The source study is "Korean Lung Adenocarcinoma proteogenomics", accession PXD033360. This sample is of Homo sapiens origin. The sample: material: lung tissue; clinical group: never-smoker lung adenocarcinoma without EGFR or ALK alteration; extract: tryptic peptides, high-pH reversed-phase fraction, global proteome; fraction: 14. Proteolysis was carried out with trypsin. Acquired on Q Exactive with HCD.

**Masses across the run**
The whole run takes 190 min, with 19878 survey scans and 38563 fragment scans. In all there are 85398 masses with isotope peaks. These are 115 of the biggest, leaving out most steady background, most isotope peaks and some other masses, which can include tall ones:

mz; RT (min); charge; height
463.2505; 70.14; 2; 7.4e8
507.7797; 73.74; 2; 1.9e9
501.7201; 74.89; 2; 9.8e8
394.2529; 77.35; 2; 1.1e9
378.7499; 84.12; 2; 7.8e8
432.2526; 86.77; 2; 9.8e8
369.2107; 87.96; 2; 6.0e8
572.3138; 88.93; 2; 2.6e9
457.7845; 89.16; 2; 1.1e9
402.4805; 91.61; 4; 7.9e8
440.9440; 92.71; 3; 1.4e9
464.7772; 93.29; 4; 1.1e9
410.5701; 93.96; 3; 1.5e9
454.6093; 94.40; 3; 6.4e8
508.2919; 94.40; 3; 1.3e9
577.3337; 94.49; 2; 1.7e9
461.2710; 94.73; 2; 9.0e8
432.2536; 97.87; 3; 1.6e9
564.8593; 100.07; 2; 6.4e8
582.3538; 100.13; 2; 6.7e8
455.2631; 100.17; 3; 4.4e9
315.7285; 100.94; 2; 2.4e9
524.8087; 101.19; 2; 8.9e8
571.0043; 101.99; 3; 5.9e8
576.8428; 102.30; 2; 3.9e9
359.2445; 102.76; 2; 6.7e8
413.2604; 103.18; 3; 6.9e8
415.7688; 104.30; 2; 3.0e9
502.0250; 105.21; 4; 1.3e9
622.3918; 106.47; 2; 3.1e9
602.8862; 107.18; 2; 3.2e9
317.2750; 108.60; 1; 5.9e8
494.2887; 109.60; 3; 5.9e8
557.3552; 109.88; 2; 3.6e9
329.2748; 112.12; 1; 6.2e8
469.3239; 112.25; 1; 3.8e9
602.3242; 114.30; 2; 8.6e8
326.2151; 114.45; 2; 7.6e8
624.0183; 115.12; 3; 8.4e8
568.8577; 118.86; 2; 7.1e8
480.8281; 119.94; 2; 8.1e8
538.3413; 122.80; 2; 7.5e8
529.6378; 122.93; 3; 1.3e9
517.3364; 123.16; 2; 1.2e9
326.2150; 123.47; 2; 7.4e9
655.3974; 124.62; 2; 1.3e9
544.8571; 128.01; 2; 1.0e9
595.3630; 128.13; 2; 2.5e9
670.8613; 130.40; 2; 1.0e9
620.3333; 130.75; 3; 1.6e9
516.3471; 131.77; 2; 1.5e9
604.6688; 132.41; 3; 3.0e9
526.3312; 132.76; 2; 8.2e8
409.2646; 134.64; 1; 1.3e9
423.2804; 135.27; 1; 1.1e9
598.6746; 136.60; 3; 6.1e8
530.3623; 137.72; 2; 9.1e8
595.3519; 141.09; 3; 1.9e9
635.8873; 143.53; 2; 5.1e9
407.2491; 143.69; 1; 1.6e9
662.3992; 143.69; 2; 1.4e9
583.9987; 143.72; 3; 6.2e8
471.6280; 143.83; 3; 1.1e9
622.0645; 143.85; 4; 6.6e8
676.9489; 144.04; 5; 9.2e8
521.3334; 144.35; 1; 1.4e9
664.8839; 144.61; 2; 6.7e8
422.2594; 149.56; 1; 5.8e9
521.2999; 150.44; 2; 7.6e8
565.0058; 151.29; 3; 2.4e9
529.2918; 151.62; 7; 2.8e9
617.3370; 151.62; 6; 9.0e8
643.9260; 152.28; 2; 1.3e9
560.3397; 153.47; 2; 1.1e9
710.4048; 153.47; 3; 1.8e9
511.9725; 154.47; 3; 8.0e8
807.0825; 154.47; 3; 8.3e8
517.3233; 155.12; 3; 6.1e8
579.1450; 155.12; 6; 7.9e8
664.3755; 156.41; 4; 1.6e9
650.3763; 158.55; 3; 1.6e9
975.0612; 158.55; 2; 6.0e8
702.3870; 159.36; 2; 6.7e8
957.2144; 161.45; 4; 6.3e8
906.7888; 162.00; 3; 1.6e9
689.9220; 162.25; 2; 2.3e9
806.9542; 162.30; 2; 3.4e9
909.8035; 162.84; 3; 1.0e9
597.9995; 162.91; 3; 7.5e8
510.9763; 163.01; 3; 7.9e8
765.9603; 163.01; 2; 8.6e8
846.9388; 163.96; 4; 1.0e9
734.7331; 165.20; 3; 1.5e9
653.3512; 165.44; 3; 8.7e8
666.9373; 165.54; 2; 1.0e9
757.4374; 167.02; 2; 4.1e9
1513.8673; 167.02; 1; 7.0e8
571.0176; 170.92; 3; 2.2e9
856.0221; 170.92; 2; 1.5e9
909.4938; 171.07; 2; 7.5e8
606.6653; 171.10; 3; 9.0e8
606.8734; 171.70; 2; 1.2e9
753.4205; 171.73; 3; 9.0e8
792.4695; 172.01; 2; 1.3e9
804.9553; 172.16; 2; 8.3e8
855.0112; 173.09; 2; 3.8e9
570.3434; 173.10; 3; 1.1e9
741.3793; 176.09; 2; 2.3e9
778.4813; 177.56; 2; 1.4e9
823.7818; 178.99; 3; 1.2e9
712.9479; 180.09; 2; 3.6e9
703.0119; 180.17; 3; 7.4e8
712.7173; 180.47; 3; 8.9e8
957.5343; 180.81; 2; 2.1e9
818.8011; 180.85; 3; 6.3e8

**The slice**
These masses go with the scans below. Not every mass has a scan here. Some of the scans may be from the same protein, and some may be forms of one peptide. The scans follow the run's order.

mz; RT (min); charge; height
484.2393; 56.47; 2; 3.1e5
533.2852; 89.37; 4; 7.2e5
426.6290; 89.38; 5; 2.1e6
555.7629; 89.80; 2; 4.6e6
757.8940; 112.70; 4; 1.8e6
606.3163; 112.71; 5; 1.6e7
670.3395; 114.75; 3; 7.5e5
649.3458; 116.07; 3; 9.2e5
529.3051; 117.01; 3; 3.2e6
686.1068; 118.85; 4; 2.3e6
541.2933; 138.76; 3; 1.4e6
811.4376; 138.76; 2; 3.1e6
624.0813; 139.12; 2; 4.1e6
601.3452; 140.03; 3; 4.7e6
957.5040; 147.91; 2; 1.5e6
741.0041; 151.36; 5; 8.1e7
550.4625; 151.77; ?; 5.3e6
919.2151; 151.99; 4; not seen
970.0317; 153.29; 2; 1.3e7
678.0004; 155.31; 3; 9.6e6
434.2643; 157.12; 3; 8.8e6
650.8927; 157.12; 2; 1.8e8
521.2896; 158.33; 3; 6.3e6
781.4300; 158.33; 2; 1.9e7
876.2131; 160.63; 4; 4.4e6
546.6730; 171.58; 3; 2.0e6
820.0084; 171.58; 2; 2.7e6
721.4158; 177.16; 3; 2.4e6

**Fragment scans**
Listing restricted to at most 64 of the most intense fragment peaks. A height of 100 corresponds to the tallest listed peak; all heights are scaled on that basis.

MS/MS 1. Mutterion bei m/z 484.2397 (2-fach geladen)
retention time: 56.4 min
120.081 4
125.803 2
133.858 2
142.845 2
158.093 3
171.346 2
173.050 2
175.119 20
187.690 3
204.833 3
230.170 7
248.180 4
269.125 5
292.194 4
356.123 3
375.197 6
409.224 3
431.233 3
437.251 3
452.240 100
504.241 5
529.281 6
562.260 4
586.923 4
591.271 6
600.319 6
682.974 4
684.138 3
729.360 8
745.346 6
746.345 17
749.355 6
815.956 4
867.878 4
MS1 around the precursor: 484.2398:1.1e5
Plausible peptides: no peptide assigned

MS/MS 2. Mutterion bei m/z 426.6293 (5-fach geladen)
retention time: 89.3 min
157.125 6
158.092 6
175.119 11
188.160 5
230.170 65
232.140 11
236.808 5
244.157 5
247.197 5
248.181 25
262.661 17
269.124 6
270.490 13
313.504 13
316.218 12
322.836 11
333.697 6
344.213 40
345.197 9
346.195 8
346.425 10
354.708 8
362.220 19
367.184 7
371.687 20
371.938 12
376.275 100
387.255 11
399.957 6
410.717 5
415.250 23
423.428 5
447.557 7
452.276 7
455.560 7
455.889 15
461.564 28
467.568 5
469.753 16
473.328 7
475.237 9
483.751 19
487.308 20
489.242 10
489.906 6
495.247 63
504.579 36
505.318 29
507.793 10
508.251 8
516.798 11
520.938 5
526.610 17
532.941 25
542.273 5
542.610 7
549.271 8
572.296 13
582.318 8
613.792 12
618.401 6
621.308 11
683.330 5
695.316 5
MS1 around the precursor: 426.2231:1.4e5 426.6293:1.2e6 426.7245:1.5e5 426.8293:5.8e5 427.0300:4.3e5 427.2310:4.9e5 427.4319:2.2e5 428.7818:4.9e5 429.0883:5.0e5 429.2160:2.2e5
Plausible peptides: {"[TMT6plex]-NAHREEMERELEK[TMT6plex]": 0.99}
Source protein: Myosin phosphatase Rho-interacting protein (MPRIP, Q6WCQ1)
Explained peaks: 376.275: y1 +K[TMT6plex]; 505.318: y2 +E; 618.401: y3 +L; 452.276: y5^2+ +RE; 516.798: y6^2+ +E; 582.318: y7^2+ +M; 526.610: y10^3+ +REE; 572.296: y11^3+ +H; 344.213: b1 +[TMT6plex]-N; 415.250: b2 +A; 354.708: b4^2+ +HR; 236.808: b4^3+; 483.751: b6^2+ +EE; 322.836: b6^3+; 549.271: b7^2+ +M; 613.792: b8^2+ +E; 461.564: b9^3+ +R; 504.579: b10^3+ +E; 542.273: b11^3+ +L; 487.308: y2-H2O; 244.157: y2-H2O^2+; 507.793: y6-H2O^2+; 346.195: b4-NH3^2+; 410.717: b5-NH3^2+; 475.237: b6-NH3^2+; 683.330: b9-NH3^2+; 316.218: a1; 387.255: a2; 230.170: tag ion; 542.610: b11^3+ iso1

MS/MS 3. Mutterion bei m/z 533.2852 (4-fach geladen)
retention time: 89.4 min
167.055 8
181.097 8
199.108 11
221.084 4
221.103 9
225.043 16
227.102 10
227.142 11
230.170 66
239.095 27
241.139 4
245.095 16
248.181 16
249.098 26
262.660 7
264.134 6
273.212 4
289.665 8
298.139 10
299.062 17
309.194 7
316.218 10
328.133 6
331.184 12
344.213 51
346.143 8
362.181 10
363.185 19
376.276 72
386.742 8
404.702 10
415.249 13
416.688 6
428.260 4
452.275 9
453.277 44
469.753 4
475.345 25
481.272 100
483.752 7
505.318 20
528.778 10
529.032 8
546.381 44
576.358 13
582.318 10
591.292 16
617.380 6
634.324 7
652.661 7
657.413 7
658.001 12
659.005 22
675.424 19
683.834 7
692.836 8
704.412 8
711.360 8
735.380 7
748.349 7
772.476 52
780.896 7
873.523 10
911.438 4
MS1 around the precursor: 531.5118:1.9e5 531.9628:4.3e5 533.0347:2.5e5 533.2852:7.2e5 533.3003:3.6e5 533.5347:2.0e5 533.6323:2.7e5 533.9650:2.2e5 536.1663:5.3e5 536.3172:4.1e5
Plausible peptides: {"[TMT6plex]-NAHREEMERELEK[TMT6plex] isolated at M+1": 0.99}
Source protein: Myosin phosphatase Rho-interacting protein (MPRIP, Q6WCQ1)
Explained peaks: 376.276: y1 +K[TMT6plex]; 505.318: y2 +E; 452.275: y5^2+ +REL; 582.318: y7^2+ +ME; 711.360: y9^2+ +EE; 344.213: b1 +[TMT6plex]-N; 415.249: b2 +A; 483.752: b6^2+; 780.896: y10-NH3^2+; 316.218: a1; 528.778: precursor-NH3^4+; 230.170: tag ion; 529.032: precursor-NH3^4+ iso1

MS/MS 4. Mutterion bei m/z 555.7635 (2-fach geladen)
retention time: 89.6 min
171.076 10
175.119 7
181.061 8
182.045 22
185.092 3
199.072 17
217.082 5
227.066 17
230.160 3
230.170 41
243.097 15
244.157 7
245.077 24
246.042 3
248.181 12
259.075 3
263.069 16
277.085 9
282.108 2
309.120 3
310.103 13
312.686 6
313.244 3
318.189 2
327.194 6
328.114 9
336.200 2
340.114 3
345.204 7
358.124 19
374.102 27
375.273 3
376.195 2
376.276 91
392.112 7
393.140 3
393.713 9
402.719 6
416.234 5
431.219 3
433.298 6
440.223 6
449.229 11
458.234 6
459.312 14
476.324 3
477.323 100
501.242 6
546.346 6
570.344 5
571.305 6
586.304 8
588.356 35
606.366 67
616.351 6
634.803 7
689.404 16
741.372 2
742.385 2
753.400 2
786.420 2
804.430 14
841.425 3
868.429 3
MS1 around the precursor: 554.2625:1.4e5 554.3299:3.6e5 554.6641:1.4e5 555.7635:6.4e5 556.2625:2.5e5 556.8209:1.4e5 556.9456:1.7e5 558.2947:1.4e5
Plausible peptides: {"[Acetyl]-AEDM[Oxidation]ETK[TMT6plex]": 0.99}
Source protein: Cytochrome c oxidase subunit 6B1 (COX6B1, P14854)
Explained peaks: 376.276: y1 +K[TMT6plex]; 477.323: y2 +T; 606.366: y3 +E; 753.400: y4 +M[Oxidation]; 868.429: y5 +D; 243.097: b2 +[Acetyl]-AE; 358.124: b3 +D; 459.312: y2-H2O; 588.356: y3-H2O; 689.404: y4-CH4SO; 804.430: y5-CH4SO; 340.114: b3-H2O; 217.082: internal ED-CO; 227.066: internal ED-H2O; 245.077: internal ED; 259.075: internal M[Oxidation]E-H2O; 263.069: internal DM[Oxidation]; 277.085: internal M[Oxidation]E; 374.102: internal EDM[Oxidation]-H2O; 392.112: internal EDM[Oxidation]; 230.170: tag ion

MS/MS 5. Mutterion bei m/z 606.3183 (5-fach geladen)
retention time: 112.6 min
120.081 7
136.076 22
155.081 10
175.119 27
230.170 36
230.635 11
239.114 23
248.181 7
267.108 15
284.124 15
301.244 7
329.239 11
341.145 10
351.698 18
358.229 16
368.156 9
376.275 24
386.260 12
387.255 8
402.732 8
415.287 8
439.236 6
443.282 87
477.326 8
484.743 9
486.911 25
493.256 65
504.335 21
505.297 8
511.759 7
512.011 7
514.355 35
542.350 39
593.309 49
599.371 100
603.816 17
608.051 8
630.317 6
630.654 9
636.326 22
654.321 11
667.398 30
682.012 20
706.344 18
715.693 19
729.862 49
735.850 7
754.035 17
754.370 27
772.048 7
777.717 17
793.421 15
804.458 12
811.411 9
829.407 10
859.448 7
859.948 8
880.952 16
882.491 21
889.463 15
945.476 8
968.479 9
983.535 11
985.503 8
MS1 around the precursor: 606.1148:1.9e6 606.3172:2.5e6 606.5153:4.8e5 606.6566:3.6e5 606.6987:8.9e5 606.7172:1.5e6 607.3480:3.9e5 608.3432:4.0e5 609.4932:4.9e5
Plausible peptides: {"[TMT6plex]-VGGVGPADTHEPLRPEAEPGELERER isolated at M+1": 0.99}
Source protein: Myosin phosphatase Rho-interacting protein (MPRIP, Q6WCQ1)
Explained peaks: 175.119: y1 +R; 230.635: y3^2+ +RE; 351.698: y5^2+ +LE; 985.503: y8 +PGE; 493.256: y8^2+; 706.344: y12^2+; 889.463: y15^2+ +PLR; 593.309: y15^3+; 636.326: y16^3+ +E; 682.012: y17^3+ +H; 715.693: y18^3+ +T; 754.035: y19^3+ +D; 777.717: y20^3+ +A; 329.239: b1 +[TMT6plex]-V; 386.260: b2 +G; 443.282: b3 +G; 542.350: b4 +V; 599.371: b5 +G; 882.491: b8 +PAD; 983.535: b9 +T; 968.479: y8-NH3; 484.743: y8-NH3^2+; 880.952: y15-NH3^2+; 945.476: y16-NH3^2+; 301.244: a1; 415.287: a3; 514.355: a4; 155.081: internal GP; 239.114: internal TH; 267.108: internal HE; 284.124: internal PAD; 341.145: internal GPAD; 368.156: internal THE; 230.170: tag ion; 754.370: y19^3+ iso1

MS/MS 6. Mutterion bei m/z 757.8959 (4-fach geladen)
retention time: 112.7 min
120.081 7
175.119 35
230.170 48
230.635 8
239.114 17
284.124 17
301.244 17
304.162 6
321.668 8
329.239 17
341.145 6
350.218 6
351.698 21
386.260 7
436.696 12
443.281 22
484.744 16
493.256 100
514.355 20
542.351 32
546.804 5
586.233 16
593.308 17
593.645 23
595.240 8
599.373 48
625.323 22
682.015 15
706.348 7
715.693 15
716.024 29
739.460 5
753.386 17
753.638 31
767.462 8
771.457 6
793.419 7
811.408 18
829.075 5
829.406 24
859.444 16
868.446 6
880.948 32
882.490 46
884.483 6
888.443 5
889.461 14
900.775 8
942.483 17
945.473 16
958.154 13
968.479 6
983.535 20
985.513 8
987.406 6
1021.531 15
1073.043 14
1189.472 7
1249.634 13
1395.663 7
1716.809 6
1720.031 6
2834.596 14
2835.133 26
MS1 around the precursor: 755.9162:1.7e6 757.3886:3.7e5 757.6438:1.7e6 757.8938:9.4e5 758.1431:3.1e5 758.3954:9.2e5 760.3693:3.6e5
Plausible peptides: {"[TMT6plex]-VGGVGPADTHEPLRPEAEPGELERER isolated at M+2": 0.99}
Source protein: Myosin phosphatase Rho-interacting protein (MPRIP, Q6WCQ1)
Explained peaks: 175.119: y1 +R; 304.162: y2 +E; 230.635: y3^2+ +R; 351.698: y5^2+ +LE; 985.513: y8 +PGE; 493.256: y8^2+; 706.348: y12^2+; 889.461: y15^2+ +PLR; 682.015: y17^3+ +HE; 1073.043: y18^2+ +T; 715.693: y18^3+; 829.075: y22^3+; 329.239: b1 +[TMT6plex]-V; 386.260: b2 +G; 443.281: b3 +G; 542.351: b4 +V; 599.373: b5 +G; 767.462: b7 +PA; 882.490: b8 +D; 983.535: b9 +T; 1249.634: b11 +HE; 625.323: b11^2+; 1021.531: b18^2+; 968.479: y8-NH3; 484.744: y8-NH3^2+; 880.948: y15-NH3^2+; 945.473: y16-NH3^2+; 301.244: a1; 514.355: a4; 239.114: internal TH; 284.124: internal PAD; 341.145: internal GPAD; 230.170: tag ion; 716.024: y18^3+ iso1; 829.406: y22^3+ iso1

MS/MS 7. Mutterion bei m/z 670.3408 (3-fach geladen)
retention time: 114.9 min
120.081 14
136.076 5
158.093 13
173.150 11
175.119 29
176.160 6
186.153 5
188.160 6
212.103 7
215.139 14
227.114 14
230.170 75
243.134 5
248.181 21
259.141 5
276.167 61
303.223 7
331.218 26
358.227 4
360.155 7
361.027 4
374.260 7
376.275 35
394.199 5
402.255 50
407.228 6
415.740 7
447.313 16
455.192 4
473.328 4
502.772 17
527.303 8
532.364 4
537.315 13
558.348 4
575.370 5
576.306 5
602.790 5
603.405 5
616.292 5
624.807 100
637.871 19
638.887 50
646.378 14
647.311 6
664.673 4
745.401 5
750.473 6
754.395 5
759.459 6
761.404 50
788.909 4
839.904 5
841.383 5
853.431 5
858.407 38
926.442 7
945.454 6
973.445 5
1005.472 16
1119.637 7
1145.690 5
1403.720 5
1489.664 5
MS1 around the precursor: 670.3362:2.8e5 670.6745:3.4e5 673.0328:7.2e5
Plausible peptides: {"[TMT6plex]-TAPFDSRFPNQNQ[Deamidated]TR": 0.70, "[TMT6plex]-TAPFDSRFPNQN[Deamidated]QTR": 0.15, "[TMT6plex]-TAPFDSRFPNQ[Deamidated]NQTR": 0.10}
Positional isomers that this scan does not fully resolve.
Source protein: Cytochrome c oxidase subunit 6B1 (COX6B1, P14854)
Explained peaks, taking the likeliest candidate: 175.119: y1 +R; 276.167: y2 +T; 647.311: y5 +QNQ[Deamidated]; 858.407: y7 +PN; 1005.472: y8 +F; 624.807: y10^2+ +SR; 839.904: y14^2+; 331.218: b1 +[TMT6plex]-T; 402.255: b2 +A; 646.378: b4 +PF; 761.404: b5 +D; 502.772: b7^2+ +SR; 576.306: b8^2+ +F; 158.093: y1-NH3; 259.141: y2-NH3; 841.383: y7-NH3; 616.292: y10-NH3^2+; 303.223: a1; 374.260: a2; 212.103: internal PN; 360.155: internal PFD; 120.081: imm. F; 230.170: tag ion

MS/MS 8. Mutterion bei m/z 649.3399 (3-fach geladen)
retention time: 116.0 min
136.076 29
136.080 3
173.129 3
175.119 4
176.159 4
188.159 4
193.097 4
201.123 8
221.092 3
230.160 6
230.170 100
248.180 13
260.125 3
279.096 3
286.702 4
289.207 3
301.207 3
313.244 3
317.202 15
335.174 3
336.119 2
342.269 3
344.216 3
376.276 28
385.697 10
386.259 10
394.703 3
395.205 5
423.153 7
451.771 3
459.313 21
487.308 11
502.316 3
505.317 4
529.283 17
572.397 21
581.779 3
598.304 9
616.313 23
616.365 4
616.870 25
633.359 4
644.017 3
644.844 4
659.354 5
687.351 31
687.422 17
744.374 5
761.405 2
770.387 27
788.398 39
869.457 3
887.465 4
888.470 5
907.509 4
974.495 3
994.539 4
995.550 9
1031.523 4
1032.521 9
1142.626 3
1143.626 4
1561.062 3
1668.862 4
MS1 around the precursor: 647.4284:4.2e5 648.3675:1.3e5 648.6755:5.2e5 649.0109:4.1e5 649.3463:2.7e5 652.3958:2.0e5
Plausible peptides: {"[TMT6plex]-SPDSATVSGYDIM[Oxidation]K[TMT6plex] isolated at M+1": 0.99}
Source protein: Myosin phosphatase Rho-interacting protein (MPRIP, Q6WCQ1)
Explained peaks: 376.276: y1 +K[TMT6plex]; 317.202: b1 +[TMT6plex]-S; 529.283: b3 +PD; 616.313: b4 +S; 687.351: b5 +A; 788.398: b6 +T; 887.465: b7 +V; 974.495: b8 +S; 1031.523: b9 +G; 459.313: y2-CH4SO; 572.397: y3-CH4SO; 687.422: y4-CH4SO; 907.509: y6-CH4SO; 994.539: y7-CH4SO; 598.304: b4-H2O; 770.387: b6-H2O; 869.457: b7-H2O; 289.207: a1; 386.259: a2; 659.354: a5; 260.125: internal SAT; 336.119: internal GYD; 423.153: internal SGYD; 136.076: imm. Y; 230.170: tag ion; 888.470: b7 iso1; 995.550: y7-CH4SO iso1; 1032.521: b9 iso1

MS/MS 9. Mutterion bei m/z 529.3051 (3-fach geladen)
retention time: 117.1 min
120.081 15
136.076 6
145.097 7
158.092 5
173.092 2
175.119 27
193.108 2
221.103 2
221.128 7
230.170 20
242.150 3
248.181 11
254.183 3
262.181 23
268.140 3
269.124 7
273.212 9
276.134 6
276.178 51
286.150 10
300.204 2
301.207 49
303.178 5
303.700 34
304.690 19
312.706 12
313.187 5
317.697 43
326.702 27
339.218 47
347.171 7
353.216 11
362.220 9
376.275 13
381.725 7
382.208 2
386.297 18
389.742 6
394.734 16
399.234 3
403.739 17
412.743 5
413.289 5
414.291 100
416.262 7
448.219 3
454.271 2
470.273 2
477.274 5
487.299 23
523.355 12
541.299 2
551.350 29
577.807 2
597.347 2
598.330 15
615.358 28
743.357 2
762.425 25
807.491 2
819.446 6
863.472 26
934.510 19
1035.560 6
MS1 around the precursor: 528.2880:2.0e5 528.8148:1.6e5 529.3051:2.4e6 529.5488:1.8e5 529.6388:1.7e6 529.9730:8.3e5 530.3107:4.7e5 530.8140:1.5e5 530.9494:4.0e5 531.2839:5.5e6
Plausible peptides: {"[TMT6plex]-ALHTATFQALQR": 0.99}
Source protein: Protein unc-13 homolog D (UNC13D, Q70J99)
Explained peaks: 175.119: y1 +R; 303.178: y2 +Q; 416.262: y3 +L; 487.299: y4 +A; 615.358: y5 +Q; 762.425: y6 +F; 863.472: y7 +T; 934.510: y8 +A; 1035.560: y9 +T; 301.207: b1 +[TMT6plex]-A; 414.291: b2 +L; 551.350: b3 +H; 276.178: b3^2+; 326.702: b4^2+ +T; 362.220: b5^2+ +A; 412.743: b6^2+ +T; 158.092: y1-NH3; 286.150: y2-NH3; 399.234: y3-NH3; 470.273: y4-NH3; 598.330: y5-NH3; 577.807: y10-H2O^2+; 317.697: b4-H2O^2+; 353.216: b5-H2O^2+; 403.739: b6-H2O^2+; 477.274: b7-H2O^2+; 541.299: b8-H2O^2+; 273.212: a1; 386.297: a2; 523.355: a3; 145.097: internal TA-CO; 173.092: internal TA; 242.150: internal LQ; 276.134: internal FQ; 313.187: internal QAL; 347.171: internal FQA; 448.219: internal ATFQ; 120.081: imm. F; 230.170: tag ion

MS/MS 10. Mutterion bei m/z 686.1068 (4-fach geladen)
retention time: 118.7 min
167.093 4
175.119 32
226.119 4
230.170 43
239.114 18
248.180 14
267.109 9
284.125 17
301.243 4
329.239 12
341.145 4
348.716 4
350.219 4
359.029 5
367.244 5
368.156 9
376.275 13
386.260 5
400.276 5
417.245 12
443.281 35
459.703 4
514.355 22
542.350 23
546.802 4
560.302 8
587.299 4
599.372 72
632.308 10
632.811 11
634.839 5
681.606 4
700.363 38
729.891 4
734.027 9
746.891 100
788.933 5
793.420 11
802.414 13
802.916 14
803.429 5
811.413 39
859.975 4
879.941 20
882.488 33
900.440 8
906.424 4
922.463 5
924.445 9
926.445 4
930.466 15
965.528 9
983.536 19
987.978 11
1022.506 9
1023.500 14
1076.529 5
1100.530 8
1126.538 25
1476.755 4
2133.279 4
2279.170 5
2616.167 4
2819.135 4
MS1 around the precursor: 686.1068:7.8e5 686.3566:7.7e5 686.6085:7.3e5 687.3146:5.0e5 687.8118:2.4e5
Plausible peptides: {"[TMT6plex]-VGGVGPADTHEPLRPEAEPGELER": 0.99}
Source protein: Myosin phosphatase Rho-interacting protein (MPRIP, Q6WCQ1)
Explained peaks: 175.119: y1 +R; 417.245: y3 +LE; 700.363: y6 +PGE; 900.440: y8 +AE; 1126.538: y10 +PE; 746.891: y13^2+ +PLR; 811.413: y14^2+ +E; 879.941: y15^2+ +H; 930.466: y16^2+ +T; 987.978: y17^2+ +D; 1023.500: y18^2+ +A; 1100.530: y20^2+ +GP; 734.027: y20^3+; 329.239: b1 +[TMT6plex]-V; 386.260: b2 +G; 443.281: b3 +G; 542.350: b4 +V; 599.372: b5 +G; 882.488: b8 +PAD; 983.536: b9 +T; 802.414: y14-H2O^2+; 965.528: b9-H2O; 301.243: a1; 514.355: a4; 681.606: precursor-H2O^4+; 226.119: internal GPA; 239.114: internal TH; 267.109: internal HE; 284.125: internal PAD; 341.145: internal GPAD; 367.244: internal PLR; 368.156: internal THE; 230.170: tag ion; 802.916: y14-H2O^2+ iso1

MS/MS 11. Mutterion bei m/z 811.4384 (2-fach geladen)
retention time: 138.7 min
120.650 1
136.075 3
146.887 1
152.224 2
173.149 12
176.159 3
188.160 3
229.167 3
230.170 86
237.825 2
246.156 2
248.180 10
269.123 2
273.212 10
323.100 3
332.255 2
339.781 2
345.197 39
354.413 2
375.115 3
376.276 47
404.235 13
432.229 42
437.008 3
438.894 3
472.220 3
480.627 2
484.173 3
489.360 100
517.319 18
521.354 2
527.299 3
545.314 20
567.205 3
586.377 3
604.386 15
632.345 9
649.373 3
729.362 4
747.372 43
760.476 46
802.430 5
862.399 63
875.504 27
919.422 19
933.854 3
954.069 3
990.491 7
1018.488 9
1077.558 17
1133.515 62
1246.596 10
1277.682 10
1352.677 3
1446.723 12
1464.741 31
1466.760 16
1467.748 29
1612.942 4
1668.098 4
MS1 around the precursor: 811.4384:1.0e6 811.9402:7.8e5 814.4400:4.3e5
Plausible peptides: {"[TMT6plex]-DSLSDDGVDLK[TMT6plex]": 0.99}
Source protein: Tyrosine-protein kinase Lyn (LYN, P07948)
Explained peaks: 376.276: y1 +K[TMT6plex]; 489.360: y2 +L; 604.386: y3 +D; 760.476: y5 +GV; 875.504: y6 +D; 1077.558: y8 +SD; 1277.682: y10 +SL; 345.197: b1 +[TMT6plex]-D; 432.229: b2 +S; 545.314: b3 +L; 632.345: b4 +S; 747.372: b5 +D; 862.399: b6 +D; 919.422: b7 +G; 1018.488: b8 +V; 1133.515: b9 +D; 1246.596: b10 +L; 586.377: y3-H2O; 527.299: b3-H2O; 729.362: b5-H2O; 404.235: a2; 517.319: a3; 990.491: a8; 802.430: precursor-H2O^2+; 375.115: internal SDDG; 230.170: tag ion

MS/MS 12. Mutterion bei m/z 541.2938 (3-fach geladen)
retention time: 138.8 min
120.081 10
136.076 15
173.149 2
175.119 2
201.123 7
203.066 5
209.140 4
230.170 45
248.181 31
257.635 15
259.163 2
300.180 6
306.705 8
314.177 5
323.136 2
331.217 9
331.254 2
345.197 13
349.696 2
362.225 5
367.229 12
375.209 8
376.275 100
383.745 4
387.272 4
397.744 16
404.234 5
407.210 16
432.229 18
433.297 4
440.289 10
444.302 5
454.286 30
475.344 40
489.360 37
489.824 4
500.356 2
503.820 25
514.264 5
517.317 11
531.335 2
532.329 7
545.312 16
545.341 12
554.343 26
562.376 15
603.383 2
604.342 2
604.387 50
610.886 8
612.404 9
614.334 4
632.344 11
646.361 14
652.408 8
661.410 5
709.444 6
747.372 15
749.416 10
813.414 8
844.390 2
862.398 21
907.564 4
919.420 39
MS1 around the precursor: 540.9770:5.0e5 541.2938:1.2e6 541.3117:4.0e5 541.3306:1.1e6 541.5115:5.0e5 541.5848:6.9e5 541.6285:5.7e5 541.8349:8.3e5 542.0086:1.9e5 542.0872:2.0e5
Same neutral mass as scan 11, at another charge and at about the same time. The peaks in common include that scan's b3, b4, b5, b6, b7, y1, y2 and y3.
Plausible peptides: {"[TMT6plex]-DSLSDDGVDLK[TMT6plex]": 0.99}
Source protein: Tyrosine-protein kinase Lyn (LYN, P07948)
Explained peaks: 376.275: y1 +K[TMT6plex]; 489.360: y2 +L; 604.387: y3 +D; 345.197: b1 +[TMT6plex]-D; 432.229: b2 +S; 545.312: b3 +L; 632.344: b4 +S; 747.372: b5 +D; 862.398: b6 +D; 919.420: b7 +G; 614.334: b4-H2O; 844.390: b6-H2O; 404.234: a2; 517.317: a3; 201.123: internal SL; 203.066: internal SD; 230.170: tag ion

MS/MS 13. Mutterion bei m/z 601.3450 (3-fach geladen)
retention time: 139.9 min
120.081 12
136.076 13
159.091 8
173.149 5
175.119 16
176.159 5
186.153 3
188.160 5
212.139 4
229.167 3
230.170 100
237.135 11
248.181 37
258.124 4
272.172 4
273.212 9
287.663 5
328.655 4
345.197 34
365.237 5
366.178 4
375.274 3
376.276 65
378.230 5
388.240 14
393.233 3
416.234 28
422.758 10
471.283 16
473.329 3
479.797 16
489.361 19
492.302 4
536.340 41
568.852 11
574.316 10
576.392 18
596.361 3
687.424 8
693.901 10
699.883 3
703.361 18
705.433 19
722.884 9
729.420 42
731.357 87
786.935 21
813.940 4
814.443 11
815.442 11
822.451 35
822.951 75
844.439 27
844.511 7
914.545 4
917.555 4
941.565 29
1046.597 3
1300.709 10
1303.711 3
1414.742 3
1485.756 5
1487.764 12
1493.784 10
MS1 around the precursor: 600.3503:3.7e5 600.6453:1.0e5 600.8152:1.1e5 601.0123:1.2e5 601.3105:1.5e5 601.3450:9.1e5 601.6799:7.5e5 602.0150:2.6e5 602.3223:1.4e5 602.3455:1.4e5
Plausible peptides: {"[TMT6plex]-DAWEIPRESIK[TMT6plex]": 0.60, "[TMT6plex]-DAWEIPRESLK[TMT6plex]": 0.40}
The I/L forms fit the peaks equally well.
Source protein: Tyrosine-protein kinase Lyn (LYN, P07948) (or a close relative)
Explained peaks, taking the likeliest candidate: 376.276: y1 +K[TMT6plex]; 489.361: y2 +I; 576.392: y3 +S; 705.433: y4 +E; 479.797: y6^2+ +PR; 536.340: y7^2+ +I; 693.901: y9^2+ +WE; 729.420: y10^2+ +A; 345.197: b1 +[TMT6plex]-D; 416.234: b2 +A; 731.357: b4 +WE; 844.439: b5 +I; 687.424: y4-H2O; 844.511: y5-NH3; 422.758: y5-NH3^2+; 941.565: y6-NH3; 471.283: y6-NH3^2+; 388.240: a2; 574.316: a3; 703.361: a4; 258.124: internal AW; 159.091: imm. W; 230.170: tag ion

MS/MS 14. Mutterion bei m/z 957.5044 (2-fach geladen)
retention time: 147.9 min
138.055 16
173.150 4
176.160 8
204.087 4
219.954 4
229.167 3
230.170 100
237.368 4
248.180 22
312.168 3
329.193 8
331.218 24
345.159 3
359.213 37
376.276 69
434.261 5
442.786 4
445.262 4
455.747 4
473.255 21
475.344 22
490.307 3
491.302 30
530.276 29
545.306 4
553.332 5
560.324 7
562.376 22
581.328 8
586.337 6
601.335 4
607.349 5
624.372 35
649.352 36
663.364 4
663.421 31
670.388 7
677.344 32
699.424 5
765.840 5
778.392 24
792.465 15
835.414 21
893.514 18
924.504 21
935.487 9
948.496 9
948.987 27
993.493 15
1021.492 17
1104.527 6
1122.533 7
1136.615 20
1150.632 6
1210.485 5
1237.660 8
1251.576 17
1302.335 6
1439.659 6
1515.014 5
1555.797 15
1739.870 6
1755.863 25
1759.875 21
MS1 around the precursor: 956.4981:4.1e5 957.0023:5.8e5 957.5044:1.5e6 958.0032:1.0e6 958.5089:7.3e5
Plausible peptides: {"[TMT6plex]-ENGFTGWTETSVK[TMT6plex]": 0.99}
Source protein: Ras-related protein Rab-7L1 (RAB29, O14966)
Explained peaks: 376.276: y1 +K[TMT6plex]; 475.344: y2 +V; 562.376: y3 +S; 663.421: y4 +T; 792.465: y5 +E; 893.514: y6 +T; 1136.615: y8 +GW; 1237.660: y9 +T; 1555.797: y12 +NGF; 359.213: b1 +[TMT6plex]-E; 473.255: b2 +N; 530.276: b3 +G; 677.344: b4 +F; 778.392: b5 +T; 835.414: b6 +G; 1021.492: b7 +W; 1122.533: b8 +T; 1251.576: b9 +E; 1439.659: b11 +TS; 1104.527: b8-H2O; 331.218: a1; 445.262: a2; 649.352: a4; 993.493: a7; 948.496: precursor-H2O^2+; 948.987: precursor-NH3^2+; 230.170: tag ion

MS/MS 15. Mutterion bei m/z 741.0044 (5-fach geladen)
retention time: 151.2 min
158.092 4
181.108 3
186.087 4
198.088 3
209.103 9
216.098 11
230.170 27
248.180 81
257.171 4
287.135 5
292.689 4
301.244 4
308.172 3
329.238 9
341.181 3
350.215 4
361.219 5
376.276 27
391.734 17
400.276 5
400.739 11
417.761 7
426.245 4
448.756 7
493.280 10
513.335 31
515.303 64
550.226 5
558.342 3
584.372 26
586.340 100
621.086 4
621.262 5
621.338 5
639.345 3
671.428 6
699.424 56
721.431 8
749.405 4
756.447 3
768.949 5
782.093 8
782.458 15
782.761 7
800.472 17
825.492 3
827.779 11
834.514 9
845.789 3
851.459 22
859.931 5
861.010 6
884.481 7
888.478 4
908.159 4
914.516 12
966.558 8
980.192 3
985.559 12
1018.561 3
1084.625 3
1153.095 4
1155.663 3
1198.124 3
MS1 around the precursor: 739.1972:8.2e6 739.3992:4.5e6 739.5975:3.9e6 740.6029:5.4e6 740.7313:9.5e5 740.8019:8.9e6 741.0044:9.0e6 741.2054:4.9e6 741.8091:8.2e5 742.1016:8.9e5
Plausible peptides: no peptide assigned

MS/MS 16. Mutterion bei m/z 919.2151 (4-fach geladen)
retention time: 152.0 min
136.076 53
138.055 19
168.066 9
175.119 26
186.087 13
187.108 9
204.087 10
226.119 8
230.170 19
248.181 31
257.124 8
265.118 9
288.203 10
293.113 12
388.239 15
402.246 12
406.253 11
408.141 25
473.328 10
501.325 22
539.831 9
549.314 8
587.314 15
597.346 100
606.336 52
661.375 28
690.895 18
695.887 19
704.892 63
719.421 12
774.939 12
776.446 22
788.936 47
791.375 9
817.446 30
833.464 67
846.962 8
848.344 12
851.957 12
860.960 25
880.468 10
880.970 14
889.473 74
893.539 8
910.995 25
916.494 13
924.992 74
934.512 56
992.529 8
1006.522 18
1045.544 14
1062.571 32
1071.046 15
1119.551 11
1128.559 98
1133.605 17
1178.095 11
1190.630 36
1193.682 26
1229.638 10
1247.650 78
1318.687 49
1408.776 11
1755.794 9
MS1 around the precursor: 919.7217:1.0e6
Plausible peptides: {"[TMT6plex]-GTLPGRVPADQSPAGSGAYEDVAGGAQTGGLGFNLR isolated at M+1": 0.90}
Source protein: Tyrosine-protein phosphatase non-receptor type 18 (PTPN18, Q99952)
Explained peaks: 175.119: y1 +R; 288.203: y2 +L; 402.246: y3 +N; 549.314: y4 +F; 606.336: y5 +G; 719.421: y6 +L; 776.446: y7 +G; 833.464: y8 +G; 934.512: y9 +T; 1062.571: y10 +Q; 1133.605: y11 +A; 1190.630: y12 +G; 1247.650: y13 +G; 1318.687: y14 +A; 388.239: b2 +[TMT6plex]-GT; 501.325: b3 +L; 406.253: b6^2+ +PGR; 539.831: b9^2+ +VPA; 1193.682: b10 +D; 597.346: b10^2+; 661.375: b11^2+ +Q; 1408.776: b12 +S; 704.892: b12^2+; 788.936: b14^2+ +PA; 817.446: b15^2+ +G; 860.960: b16^2+ +S; 889.473: b17^2+ +G; 924.992: b18^2+ +A; 1006.522: b19^2+ +Y; 1071.046: b20^2+ +E; 1128.559: b21^2+ +D; 1178.095: b22^2+ +V; 916.494: y9-H2O; 1045.544: y10-NH3; 1229.638: y13-H2O; 893.539: b7-NH3; 695.887: b12-H2O^2+; 851.957: b16-H2O^2+; 880.468: b17-H2O^2+; 1119.551: b21-H2O^2+; 473.328: a3; 186.087: internal AGG; 226.119: internal PAG; 257.124: internal GAQ; 265.118: internal YE-CO; 293.113: internal YE; 408.141: internal YED; 136.076: imm. Y; 230.170: tag ion; 880.970: b17-H2O^2+ iso1

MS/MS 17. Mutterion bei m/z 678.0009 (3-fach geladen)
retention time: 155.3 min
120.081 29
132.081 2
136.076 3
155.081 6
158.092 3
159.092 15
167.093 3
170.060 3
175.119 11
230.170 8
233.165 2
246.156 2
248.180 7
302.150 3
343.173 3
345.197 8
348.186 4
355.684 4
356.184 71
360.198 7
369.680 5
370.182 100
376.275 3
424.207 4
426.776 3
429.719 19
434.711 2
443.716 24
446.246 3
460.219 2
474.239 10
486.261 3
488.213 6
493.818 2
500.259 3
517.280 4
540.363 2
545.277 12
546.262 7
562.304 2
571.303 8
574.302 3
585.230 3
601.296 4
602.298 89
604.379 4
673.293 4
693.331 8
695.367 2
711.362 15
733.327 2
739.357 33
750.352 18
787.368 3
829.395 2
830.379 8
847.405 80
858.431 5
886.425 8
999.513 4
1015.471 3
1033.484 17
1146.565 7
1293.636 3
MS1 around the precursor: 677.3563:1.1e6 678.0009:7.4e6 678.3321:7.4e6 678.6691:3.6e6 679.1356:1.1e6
Plausible peptides: {"[TMT6plex]-DEAGHFLWPGFGENAR": 0.99}
Source protein: Phosphoenolpyruvate carboxykinase [GTP], mitochondrial (PCK2, Q16822)
Explained peaks: 175.119: y1 +R; 246.156: y2 +A; 360.198: y3 +N; 546.262: y5 +GE; 693.331: y6 +F; 750.352: y7 +G; 847.405: y8 +P; 424.207: y8^2+; 1033.484: y9 +W; 1146.565: y10 +L; 1293.636: y11 +F; 345.197: b1 +[TMT6plex]-D; 474.239: b2 +E; 545.277: b3 +A; 602.298: b4 +G; 739.357: b5 +H; 370.182: b5^2+; 886.425: b6 +F; 443.716: b6^2+; 999.513: b7 +L; 500.259: b7^2+; 158.092: y1-NH3; 343.173: y3-NH3; 733.327: y7-NH3; 829.395: y8-H2O; 830.379: y8-NH3; 1015.471: y9-H2O; 434.711: b6-H2O^2+; 446.246: a2; 517.280: a3; 574.302: a4; 711.362: a5; 858.431: a6; 155.081: internal PG; 302.150: internal PGF; 488.213: internal PGFGE; 120.081: imm. F; 159.092: imm. W; 230.170: tag ion

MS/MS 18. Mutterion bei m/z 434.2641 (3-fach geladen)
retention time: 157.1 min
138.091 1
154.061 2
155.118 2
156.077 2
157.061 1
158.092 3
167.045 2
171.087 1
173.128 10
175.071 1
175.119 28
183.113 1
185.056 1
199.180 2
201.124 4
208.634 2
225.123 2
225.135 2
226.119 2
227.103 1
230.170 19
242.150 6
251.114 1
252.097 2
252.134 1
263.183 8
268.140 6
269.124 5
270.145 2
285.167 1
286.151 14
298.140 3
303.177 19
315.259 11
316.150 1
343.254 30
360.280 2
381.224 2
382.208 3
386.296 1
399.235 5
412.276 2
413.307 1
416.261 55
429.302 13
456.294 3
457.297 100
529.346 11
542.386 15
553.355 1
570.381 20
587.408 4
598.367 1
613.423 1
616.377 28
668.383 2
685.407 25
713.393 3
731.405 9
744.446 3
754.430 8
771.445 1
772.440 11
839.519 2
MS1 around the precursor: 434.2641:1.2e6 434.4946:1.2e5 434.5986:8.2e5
Plausible peptides: {"[TMT6plex]-LNIDSIIQR": 0.99}
Source protein: Serine/threonine-protein phosphatase PP1-gamma catalytic subunit (PPP1CC, P36873)
Explained peaks: 175.119: y1 +R; 303.177: y2 +Q; 416.261: y3 +I; 208.634: y3^2+; 529.346: y4 +I; 616.377: y5 +S; 731.405: y6 +D; 343.254: b1 +[TMT6plex]-L; 457.297: b2 +N; 570.381: b3 +I; 685.407: b4 +D; 772.440: b5 +S; 158.092: y1-NH3; 285.167: y2-H2O; 286.151: y2-NH3; 399.235: y3-NH3; 598.367: y5-H2O; 713.393: y6-H2O; 553.355: b3-NH3; 668.383: b4-NH3; 754.430: b5-H2O; 315.259: a1; 429.302: a2; 542.386: a3; 744.446: a5; 173.128: internal SI-CO; 183.113: internal SI-H2O; 201.124: internal SI; 242.150: internal IQ; 298.140: internal IDS-H2O; 316.150: internal IDS; 230.170: tag ion

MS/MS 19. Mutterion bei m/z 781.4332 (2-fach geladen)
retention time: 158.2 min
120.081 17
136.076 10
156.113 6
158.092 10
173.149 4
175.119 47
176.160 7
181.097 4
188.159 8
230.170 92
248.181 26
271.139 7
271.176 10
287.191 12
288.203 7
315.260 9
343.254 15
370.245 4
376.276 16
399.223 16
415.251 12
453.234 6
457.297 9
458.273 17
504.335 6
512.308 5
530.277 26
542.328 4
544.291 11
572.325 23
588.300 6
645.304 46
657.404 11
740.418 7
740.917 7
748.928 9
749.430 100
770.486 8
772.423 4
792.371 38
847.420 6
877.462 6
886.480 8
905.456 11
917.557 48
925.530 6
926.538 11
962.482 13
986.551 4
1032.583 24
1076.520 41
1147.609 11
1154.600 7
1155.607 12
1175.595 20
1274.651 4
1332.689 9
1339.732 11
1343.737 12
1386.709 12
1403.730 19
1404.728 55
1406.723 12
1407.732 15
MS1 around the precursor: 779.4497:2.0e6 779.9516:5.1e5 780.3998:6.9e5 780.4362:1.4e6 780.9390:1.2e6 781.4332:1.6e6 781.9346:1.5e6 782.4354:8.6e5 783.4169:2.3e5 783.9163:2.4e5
Plausible peptides: {"[TMT6plex]-GQDDFLGNVVLR": 0.99}
Source protein: Protein unc-13 homolog D (UNC13D, Q70J99)
Explained peaks: 175.119: y1 +R; 288.203: y2 +L; 657.404: y6; 770.486: y7 +L; 917.557: y8 +F; 1032.583: y9 +D; 1147.609: y10 +D; 287.191: b1 +[TMT6plex]-G; 415.251: b2 +Q; 530.277: b3 +D; 645.304: b4 +D; 792.371: b5 +F; 905.456: b6 +L; 962.482: b7 +G; 1076.520: b8 +N; 1175.595: b9 +V; 1274.651: b10 +V; 158.092: y1-NH3; 271.176: y2-NH3; 370.245: y3-NH3; 877.462: a6; 772.423: precursor-H2O^2+; 271.139: internal GNV; 120.081: imm. F; 230.170: tag ion

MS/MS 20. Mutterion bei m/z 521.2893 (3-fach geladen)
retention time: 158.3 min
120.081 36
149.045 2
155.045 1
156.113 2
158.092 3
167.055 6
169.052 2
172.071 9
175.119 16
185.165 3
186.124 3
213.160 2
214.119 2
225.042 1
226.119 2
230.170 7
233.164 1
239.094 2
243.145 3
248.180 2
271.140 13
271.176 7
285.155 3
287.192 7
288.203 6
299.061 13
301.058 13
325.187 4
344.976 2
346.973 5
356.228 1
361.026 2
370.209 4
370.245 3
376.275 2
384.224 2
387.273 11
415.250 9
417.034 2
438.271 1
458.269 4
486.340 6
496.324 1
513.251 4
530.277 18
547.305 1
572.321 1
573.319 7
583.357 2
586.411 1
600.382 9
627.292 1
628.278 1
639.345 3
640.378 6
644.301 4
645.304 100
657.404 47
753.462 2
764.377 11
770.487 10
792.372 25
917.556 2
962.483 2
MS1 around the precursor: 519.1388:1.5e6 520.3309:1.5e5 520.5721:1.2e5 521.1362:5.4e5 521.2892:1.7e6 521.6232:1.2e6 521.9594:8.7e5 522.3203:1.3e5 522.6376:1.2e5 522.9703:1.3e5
Same neutral mass as scan 19, at another charge and at about the same time. Recurring here: that scan's b4, b5, b7, y1, y2, y6, y7 and y8.
Plausible peptides: {"[TMT6plex]-GQDDFLGNVVLR": 0.99}
Source protein: Protein unc-13 homolog D (UNC13D, Q70J99)
Explained peaks: 175.119: y1 +R; 288.203: y2 +L; 387.273: y3 +V; 486.340: y4 +V; 600.382: y5 +N; 657.404: y6 +G; 770.487: y7 +L; 917.556: y8 +F; 287.192: b1 +[TMT6plex]-G; 415.250: b2 +Q; 530.277: b3 +D; 645.304: b4 +D; 792.372: b5 +F; 962.483: b7 +LG; 158.092: y1-NH3; 271.176: y2-NH3; 370.245: y3-NH3; 583.357: y5-NH3; 640.378: y6-NH3; 753.462: y7-NH3; 513.251: b3-NH3; 627.292: b4-H2O; 628.278: b4-NH3; 764.377: a5; 172.071: internal GN; 185.165: internal VL-CO; 186.124: internal NV-CO; 213.160: internal VL; 214.119: internal NV; 271.140: internal GNV; 285.155: internal LGN; 370.209: internal GNVV; 384.224: internal LGNV; 120.081: imm. F; 230.170: tag ion

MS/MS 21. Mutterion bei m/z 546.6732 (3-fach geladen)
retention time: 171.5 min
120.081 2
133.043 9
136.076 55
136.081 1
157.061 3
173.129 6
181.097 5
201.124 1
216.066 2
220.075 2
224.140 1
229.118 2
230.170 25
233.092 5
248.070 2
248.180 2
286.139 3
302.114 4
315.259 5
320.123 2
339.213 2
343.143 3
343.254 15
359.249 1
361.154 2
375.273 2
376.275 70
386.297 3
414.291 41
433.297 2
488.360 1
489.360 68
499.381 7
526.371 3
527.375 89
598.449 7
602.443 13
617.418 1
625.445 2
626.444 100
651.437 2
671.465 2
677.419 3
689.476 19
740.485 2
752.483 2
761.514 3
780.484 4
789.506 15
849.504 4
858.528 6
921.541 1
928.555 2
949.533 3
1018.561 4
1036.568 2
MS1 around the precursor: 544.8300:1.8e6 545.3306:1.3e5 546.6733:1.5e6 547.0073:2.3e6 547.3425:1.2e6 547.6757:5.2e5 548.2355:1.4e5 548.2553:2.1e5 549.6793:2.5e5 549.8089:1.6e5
Plausible peptides: {"[TMT6plex]-LALVYC[Carbamidomethyl]SLIK[TMT6plex]": 0.99}
Source protein: Protein unc-13 homolog D (UNC13D, Q70J99)
Explained peaks: 376.275: y1 +K[TMT6plex]; 489.360: y2 +I; 602.443: y3 +L; 689.476: y4 +S; 849.504: y5 +C[Carbamidomethyl]; 343.254: b1 +[TMT6plex]-L; 414.291: b2 +A; 527.375: b3 +L; 626.444: b4 +V; 789.506: b5 +Y; 949.533: b6 +C[Carbamidomethyl]; 1036.568: b7 +S; 359.249: y1-NH3; 671.465: y4-H2O; 1018.561: b7-H2O; 315.259: a1; 386.297: a2; 499.381: a3; 598.449: a4; 761.514: a5; 921.541: a6; 173.129: internal SL-CO; 201.124: internal SL; 220.075: internal C[Carbamidomethyl]S-CO; 248.070: internal C[Carbamidomethyl]S; 343.143: internal C[Carbamidomethyl]SL-H2O; 361.154: internal C[Carbamidomethyl]SL; 133.043: imm. C(cam); 136.076: imm. Y; 230.170: tag ion

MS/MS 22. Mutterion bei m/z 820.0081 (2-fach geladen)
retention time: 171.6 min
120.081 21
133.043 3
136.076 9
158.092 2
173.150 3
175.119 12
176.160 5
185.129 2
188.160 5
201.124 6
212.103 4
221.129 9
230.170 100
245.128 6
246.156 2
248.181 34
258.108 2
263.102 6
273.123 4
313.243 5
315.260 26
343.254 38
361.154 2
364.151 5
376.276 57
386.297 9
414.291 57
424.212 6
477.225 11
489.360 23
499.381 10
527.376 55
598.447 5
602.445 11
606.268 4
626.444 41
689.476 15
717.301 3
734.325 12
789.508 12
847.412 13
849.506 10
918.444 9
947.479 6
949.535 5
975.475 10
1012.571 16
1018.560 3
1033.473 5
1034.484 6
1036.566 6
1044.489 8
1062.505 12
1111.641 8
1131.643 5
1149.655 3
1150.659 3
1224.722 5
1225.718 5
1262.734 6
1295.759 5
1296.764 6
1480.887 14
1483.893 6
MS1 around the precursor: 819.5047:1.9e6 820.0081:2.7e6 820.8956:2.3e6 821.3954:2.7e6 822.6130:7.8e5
Plausible peptides: {"[TMT6plex]-LALVYC[Carbamidomethyl]SLIK[TMT6plex] isolated at M+1": 0.99}
Source protein: Protein unc-13 homolog D (UNC13D, Q70J99)
Explained peaks: 376.276: y1 +K[TMT6plex]; 489.360: y2 +I; 602.445: y3 +L; 689.476: y4 +S; 849.506: y5 +C[Carbamidomethyl]; 1012.571: y6 +Y; 1111.641: y7 +V; 1224.722: y8 +L; 1295.759: y9 +A; 343.254: b1 +[TMT6plex]-L; 414.291: b2 +A; 527.376: b3 +L; 626.444: b4 +V; 789.508: b5 +Y; 949.535: b6 +C[Carbamidomethyl]; 1036.566: b7 +S; 1149.655: b8 +L; 1262.734: b9 +I; 1018.560: b7-H2O; 1131.643: b8-H2O; 315.260: a1; 386.297: a2; 499.381: a3; 598.447: a4; 185.129: internal AL; 201.124: internal SL; 361.154: internal C[Carbamidomethyl]SL; 133.043: imm. C(cam); 136.076: imm. Y; 230.170: tag ion; 1150.659: b8 iso1; 1225.718: y8 iso1; 1296.764: y9 iso1

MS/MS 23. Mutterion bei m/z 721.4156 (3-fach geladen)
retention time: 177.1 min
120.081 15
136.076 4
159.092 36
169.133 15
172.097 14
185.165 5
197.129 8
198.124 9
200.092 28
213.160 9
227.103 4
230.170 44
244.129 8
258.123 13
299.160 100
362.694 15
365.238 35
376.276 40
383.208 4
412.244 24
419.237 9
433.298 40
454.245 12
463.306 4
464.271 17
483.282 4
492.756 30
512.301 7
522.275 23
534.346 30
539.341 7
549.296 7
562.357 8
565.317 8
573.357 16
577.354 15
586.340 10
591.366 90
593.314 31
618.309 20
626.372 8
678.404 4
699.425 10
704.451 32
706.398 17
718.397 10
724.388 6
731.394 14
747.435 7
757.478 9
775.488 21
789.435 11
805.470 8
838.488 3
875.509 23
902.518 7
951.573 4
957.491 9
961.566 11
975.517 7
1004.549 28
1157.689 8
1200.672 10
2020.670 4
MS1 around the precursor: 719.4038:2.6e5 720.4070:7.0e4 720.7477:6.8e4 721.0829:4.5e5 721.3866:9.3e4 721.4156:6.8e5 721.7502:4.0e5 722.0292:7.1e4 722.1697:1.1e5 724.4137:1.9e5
Plausible peptides: {"[TMT6plex]-DLEHLM[Oxidation]LLIGELYK[TMT6plex] isolated at M+1": 0.75, "other": 0.25}
Source protein: Nuclear pore complex protein Nup205 (NUP205, Q92621), if the peptide is right
Explained peaks: 376.276: y1 +K[TMT6plex]; 539.341: y2 +Y; 838.488: y5 +GEL; 951.573: y6 +I; 724.388: b4; 362.694: b4^2+; 419.237: b5^2+ +L; 492.756: b6^2+ +M[Oxidation]; 549.296: b7^2+ +L; 136.076: imm. Y; 230.170: tag ion

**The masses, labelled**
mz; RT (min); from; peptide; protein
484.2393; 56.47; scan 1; not assigned; -
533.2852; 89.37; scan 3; [TMT6plex]-NAHREEMERELEK[TMT6plex] isolated at M+1; MPRIP
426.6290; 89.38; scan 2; [TMT6plex]-NAHREEMERELEK[TMT6plex]; MPRIP
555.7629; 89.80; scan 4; [Acetyl]-AEDM[Oxidation]ETK[TMT6plex]; COX6B1
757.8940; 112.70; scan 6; [TMT6plex]-VGGVGPADTHEPLRPEAEPGELERER isolated at M+2; MPRIP
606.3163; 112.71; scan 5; [TMT6plex]-VGGVGPADTHEPLRPEAEPGELERER isolated at M+1; MPRIP
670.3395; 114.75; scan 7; [TMT6plex]-TAPFDSRFPNQNQ[Deamidated]TR (site uncertain); COX6B1
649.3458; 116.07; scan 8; [TMT6plex]-SPDSATVSGYDIM[Oxidation]K[TMT6plex] isolated at M+1; MPRIP
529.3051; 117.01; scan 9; [TMT6plex]-ALHTATFQALQR; UNC13D
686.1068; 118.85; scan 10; [TMT6plex]-VGGVGPADTHEPLRPEAEPGELER; MPRIP
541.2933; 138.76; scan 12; [TMT6plex]-DSLSDDGVDLK[TMT6plex]; LYN
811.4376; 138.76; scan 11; [TMT6plex]-DSLSDDGVDLK[TMT6plex]; LYN
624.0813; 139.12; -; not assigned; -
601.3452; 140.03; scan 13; [TMT6plex]-DAWEIPRESIK[TMT6plex] (I or L uncertain); LYN (or a close relative)
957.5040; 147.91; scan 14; [TMT6plex]-ENGFTGWTETSVK[TMT6plex]; RAB29
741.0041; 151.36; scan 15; not assigned; -
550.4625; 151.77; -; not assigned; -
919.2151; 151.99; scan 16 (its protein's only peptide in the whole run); [TMT6plex]-GTLPGRVPADQSPAGSGAYEDVAGGAQTGGLGFNLR isolated at M+1; PTPN18 (rests on one peptide)
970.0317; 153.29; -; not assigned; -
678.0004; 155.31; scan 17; [TMT6plex]-DEAGHFLWPGFGENAR; PCK2
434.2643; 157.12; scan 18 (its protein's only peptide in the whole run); [TMT6plex]-LNIDSIIQR; PPP1CC (rests on one peptide)
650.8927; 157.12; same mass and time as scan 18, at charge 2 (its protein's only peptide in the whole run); [TMT6plex]-LNIDSIIQR; PPP1CC (rests on one peptide)
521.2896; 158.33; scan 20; [TMT6plex]-GQDDFLGNVVLR; UNC13D
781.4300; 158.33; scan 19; [TMT6plex]-GQDDFLGNVVLR; UNC13D
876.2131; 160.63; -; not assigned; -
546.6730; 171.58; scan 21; [TMT6plex]-LALVYC[Carbamidomethyl]SLIK[TMT6plex]; UNC13D
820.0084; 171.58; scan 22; [TMT6plex]-LALVYC[Carbamidomethyl]SLIK[TMT6plex] isolated at M+1; UNC13D
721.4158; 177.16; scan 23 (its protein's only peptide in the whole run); [TMT6plex]-DLEHLM[Oxidation]LLIGELYK[TMT6plex] isolated at M+1 (uncertain); NUP205, if the peptide is right (rests on one peptide)

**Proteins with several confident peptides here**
- Scans 2, 3, 5, 6, 8 and 10: 4 peptides of Myosin phosphatase Rho-interacting protein (MPRIP, Q6WCQ1). These scans cover residues 560-585, 777-789 and 977-990 of its 1025 residues.
- Scans 4 and 7: 2 peptides of Cytochrome c oxidase subunit 6B1 (COX6B1, P14854). These scans cover residues 2-8 and 14-28 of its 86 residues.
- Scans 9, 19, 20, 21 and 22: 3 peptides of Protein unc-13 homolog D (UNC13D, Q70J99). These scans cover residues 238-249, 669-678 and 868-879 of its 1090 residues.
- Scans 11, 12 and 13: 2 peptides of Tyrosine-protein kinase Lyn (LYN, P07948). These scans cover residues 10-20 and 238-248 of its 512 residues. 1 of the peptides could also come from a close relative.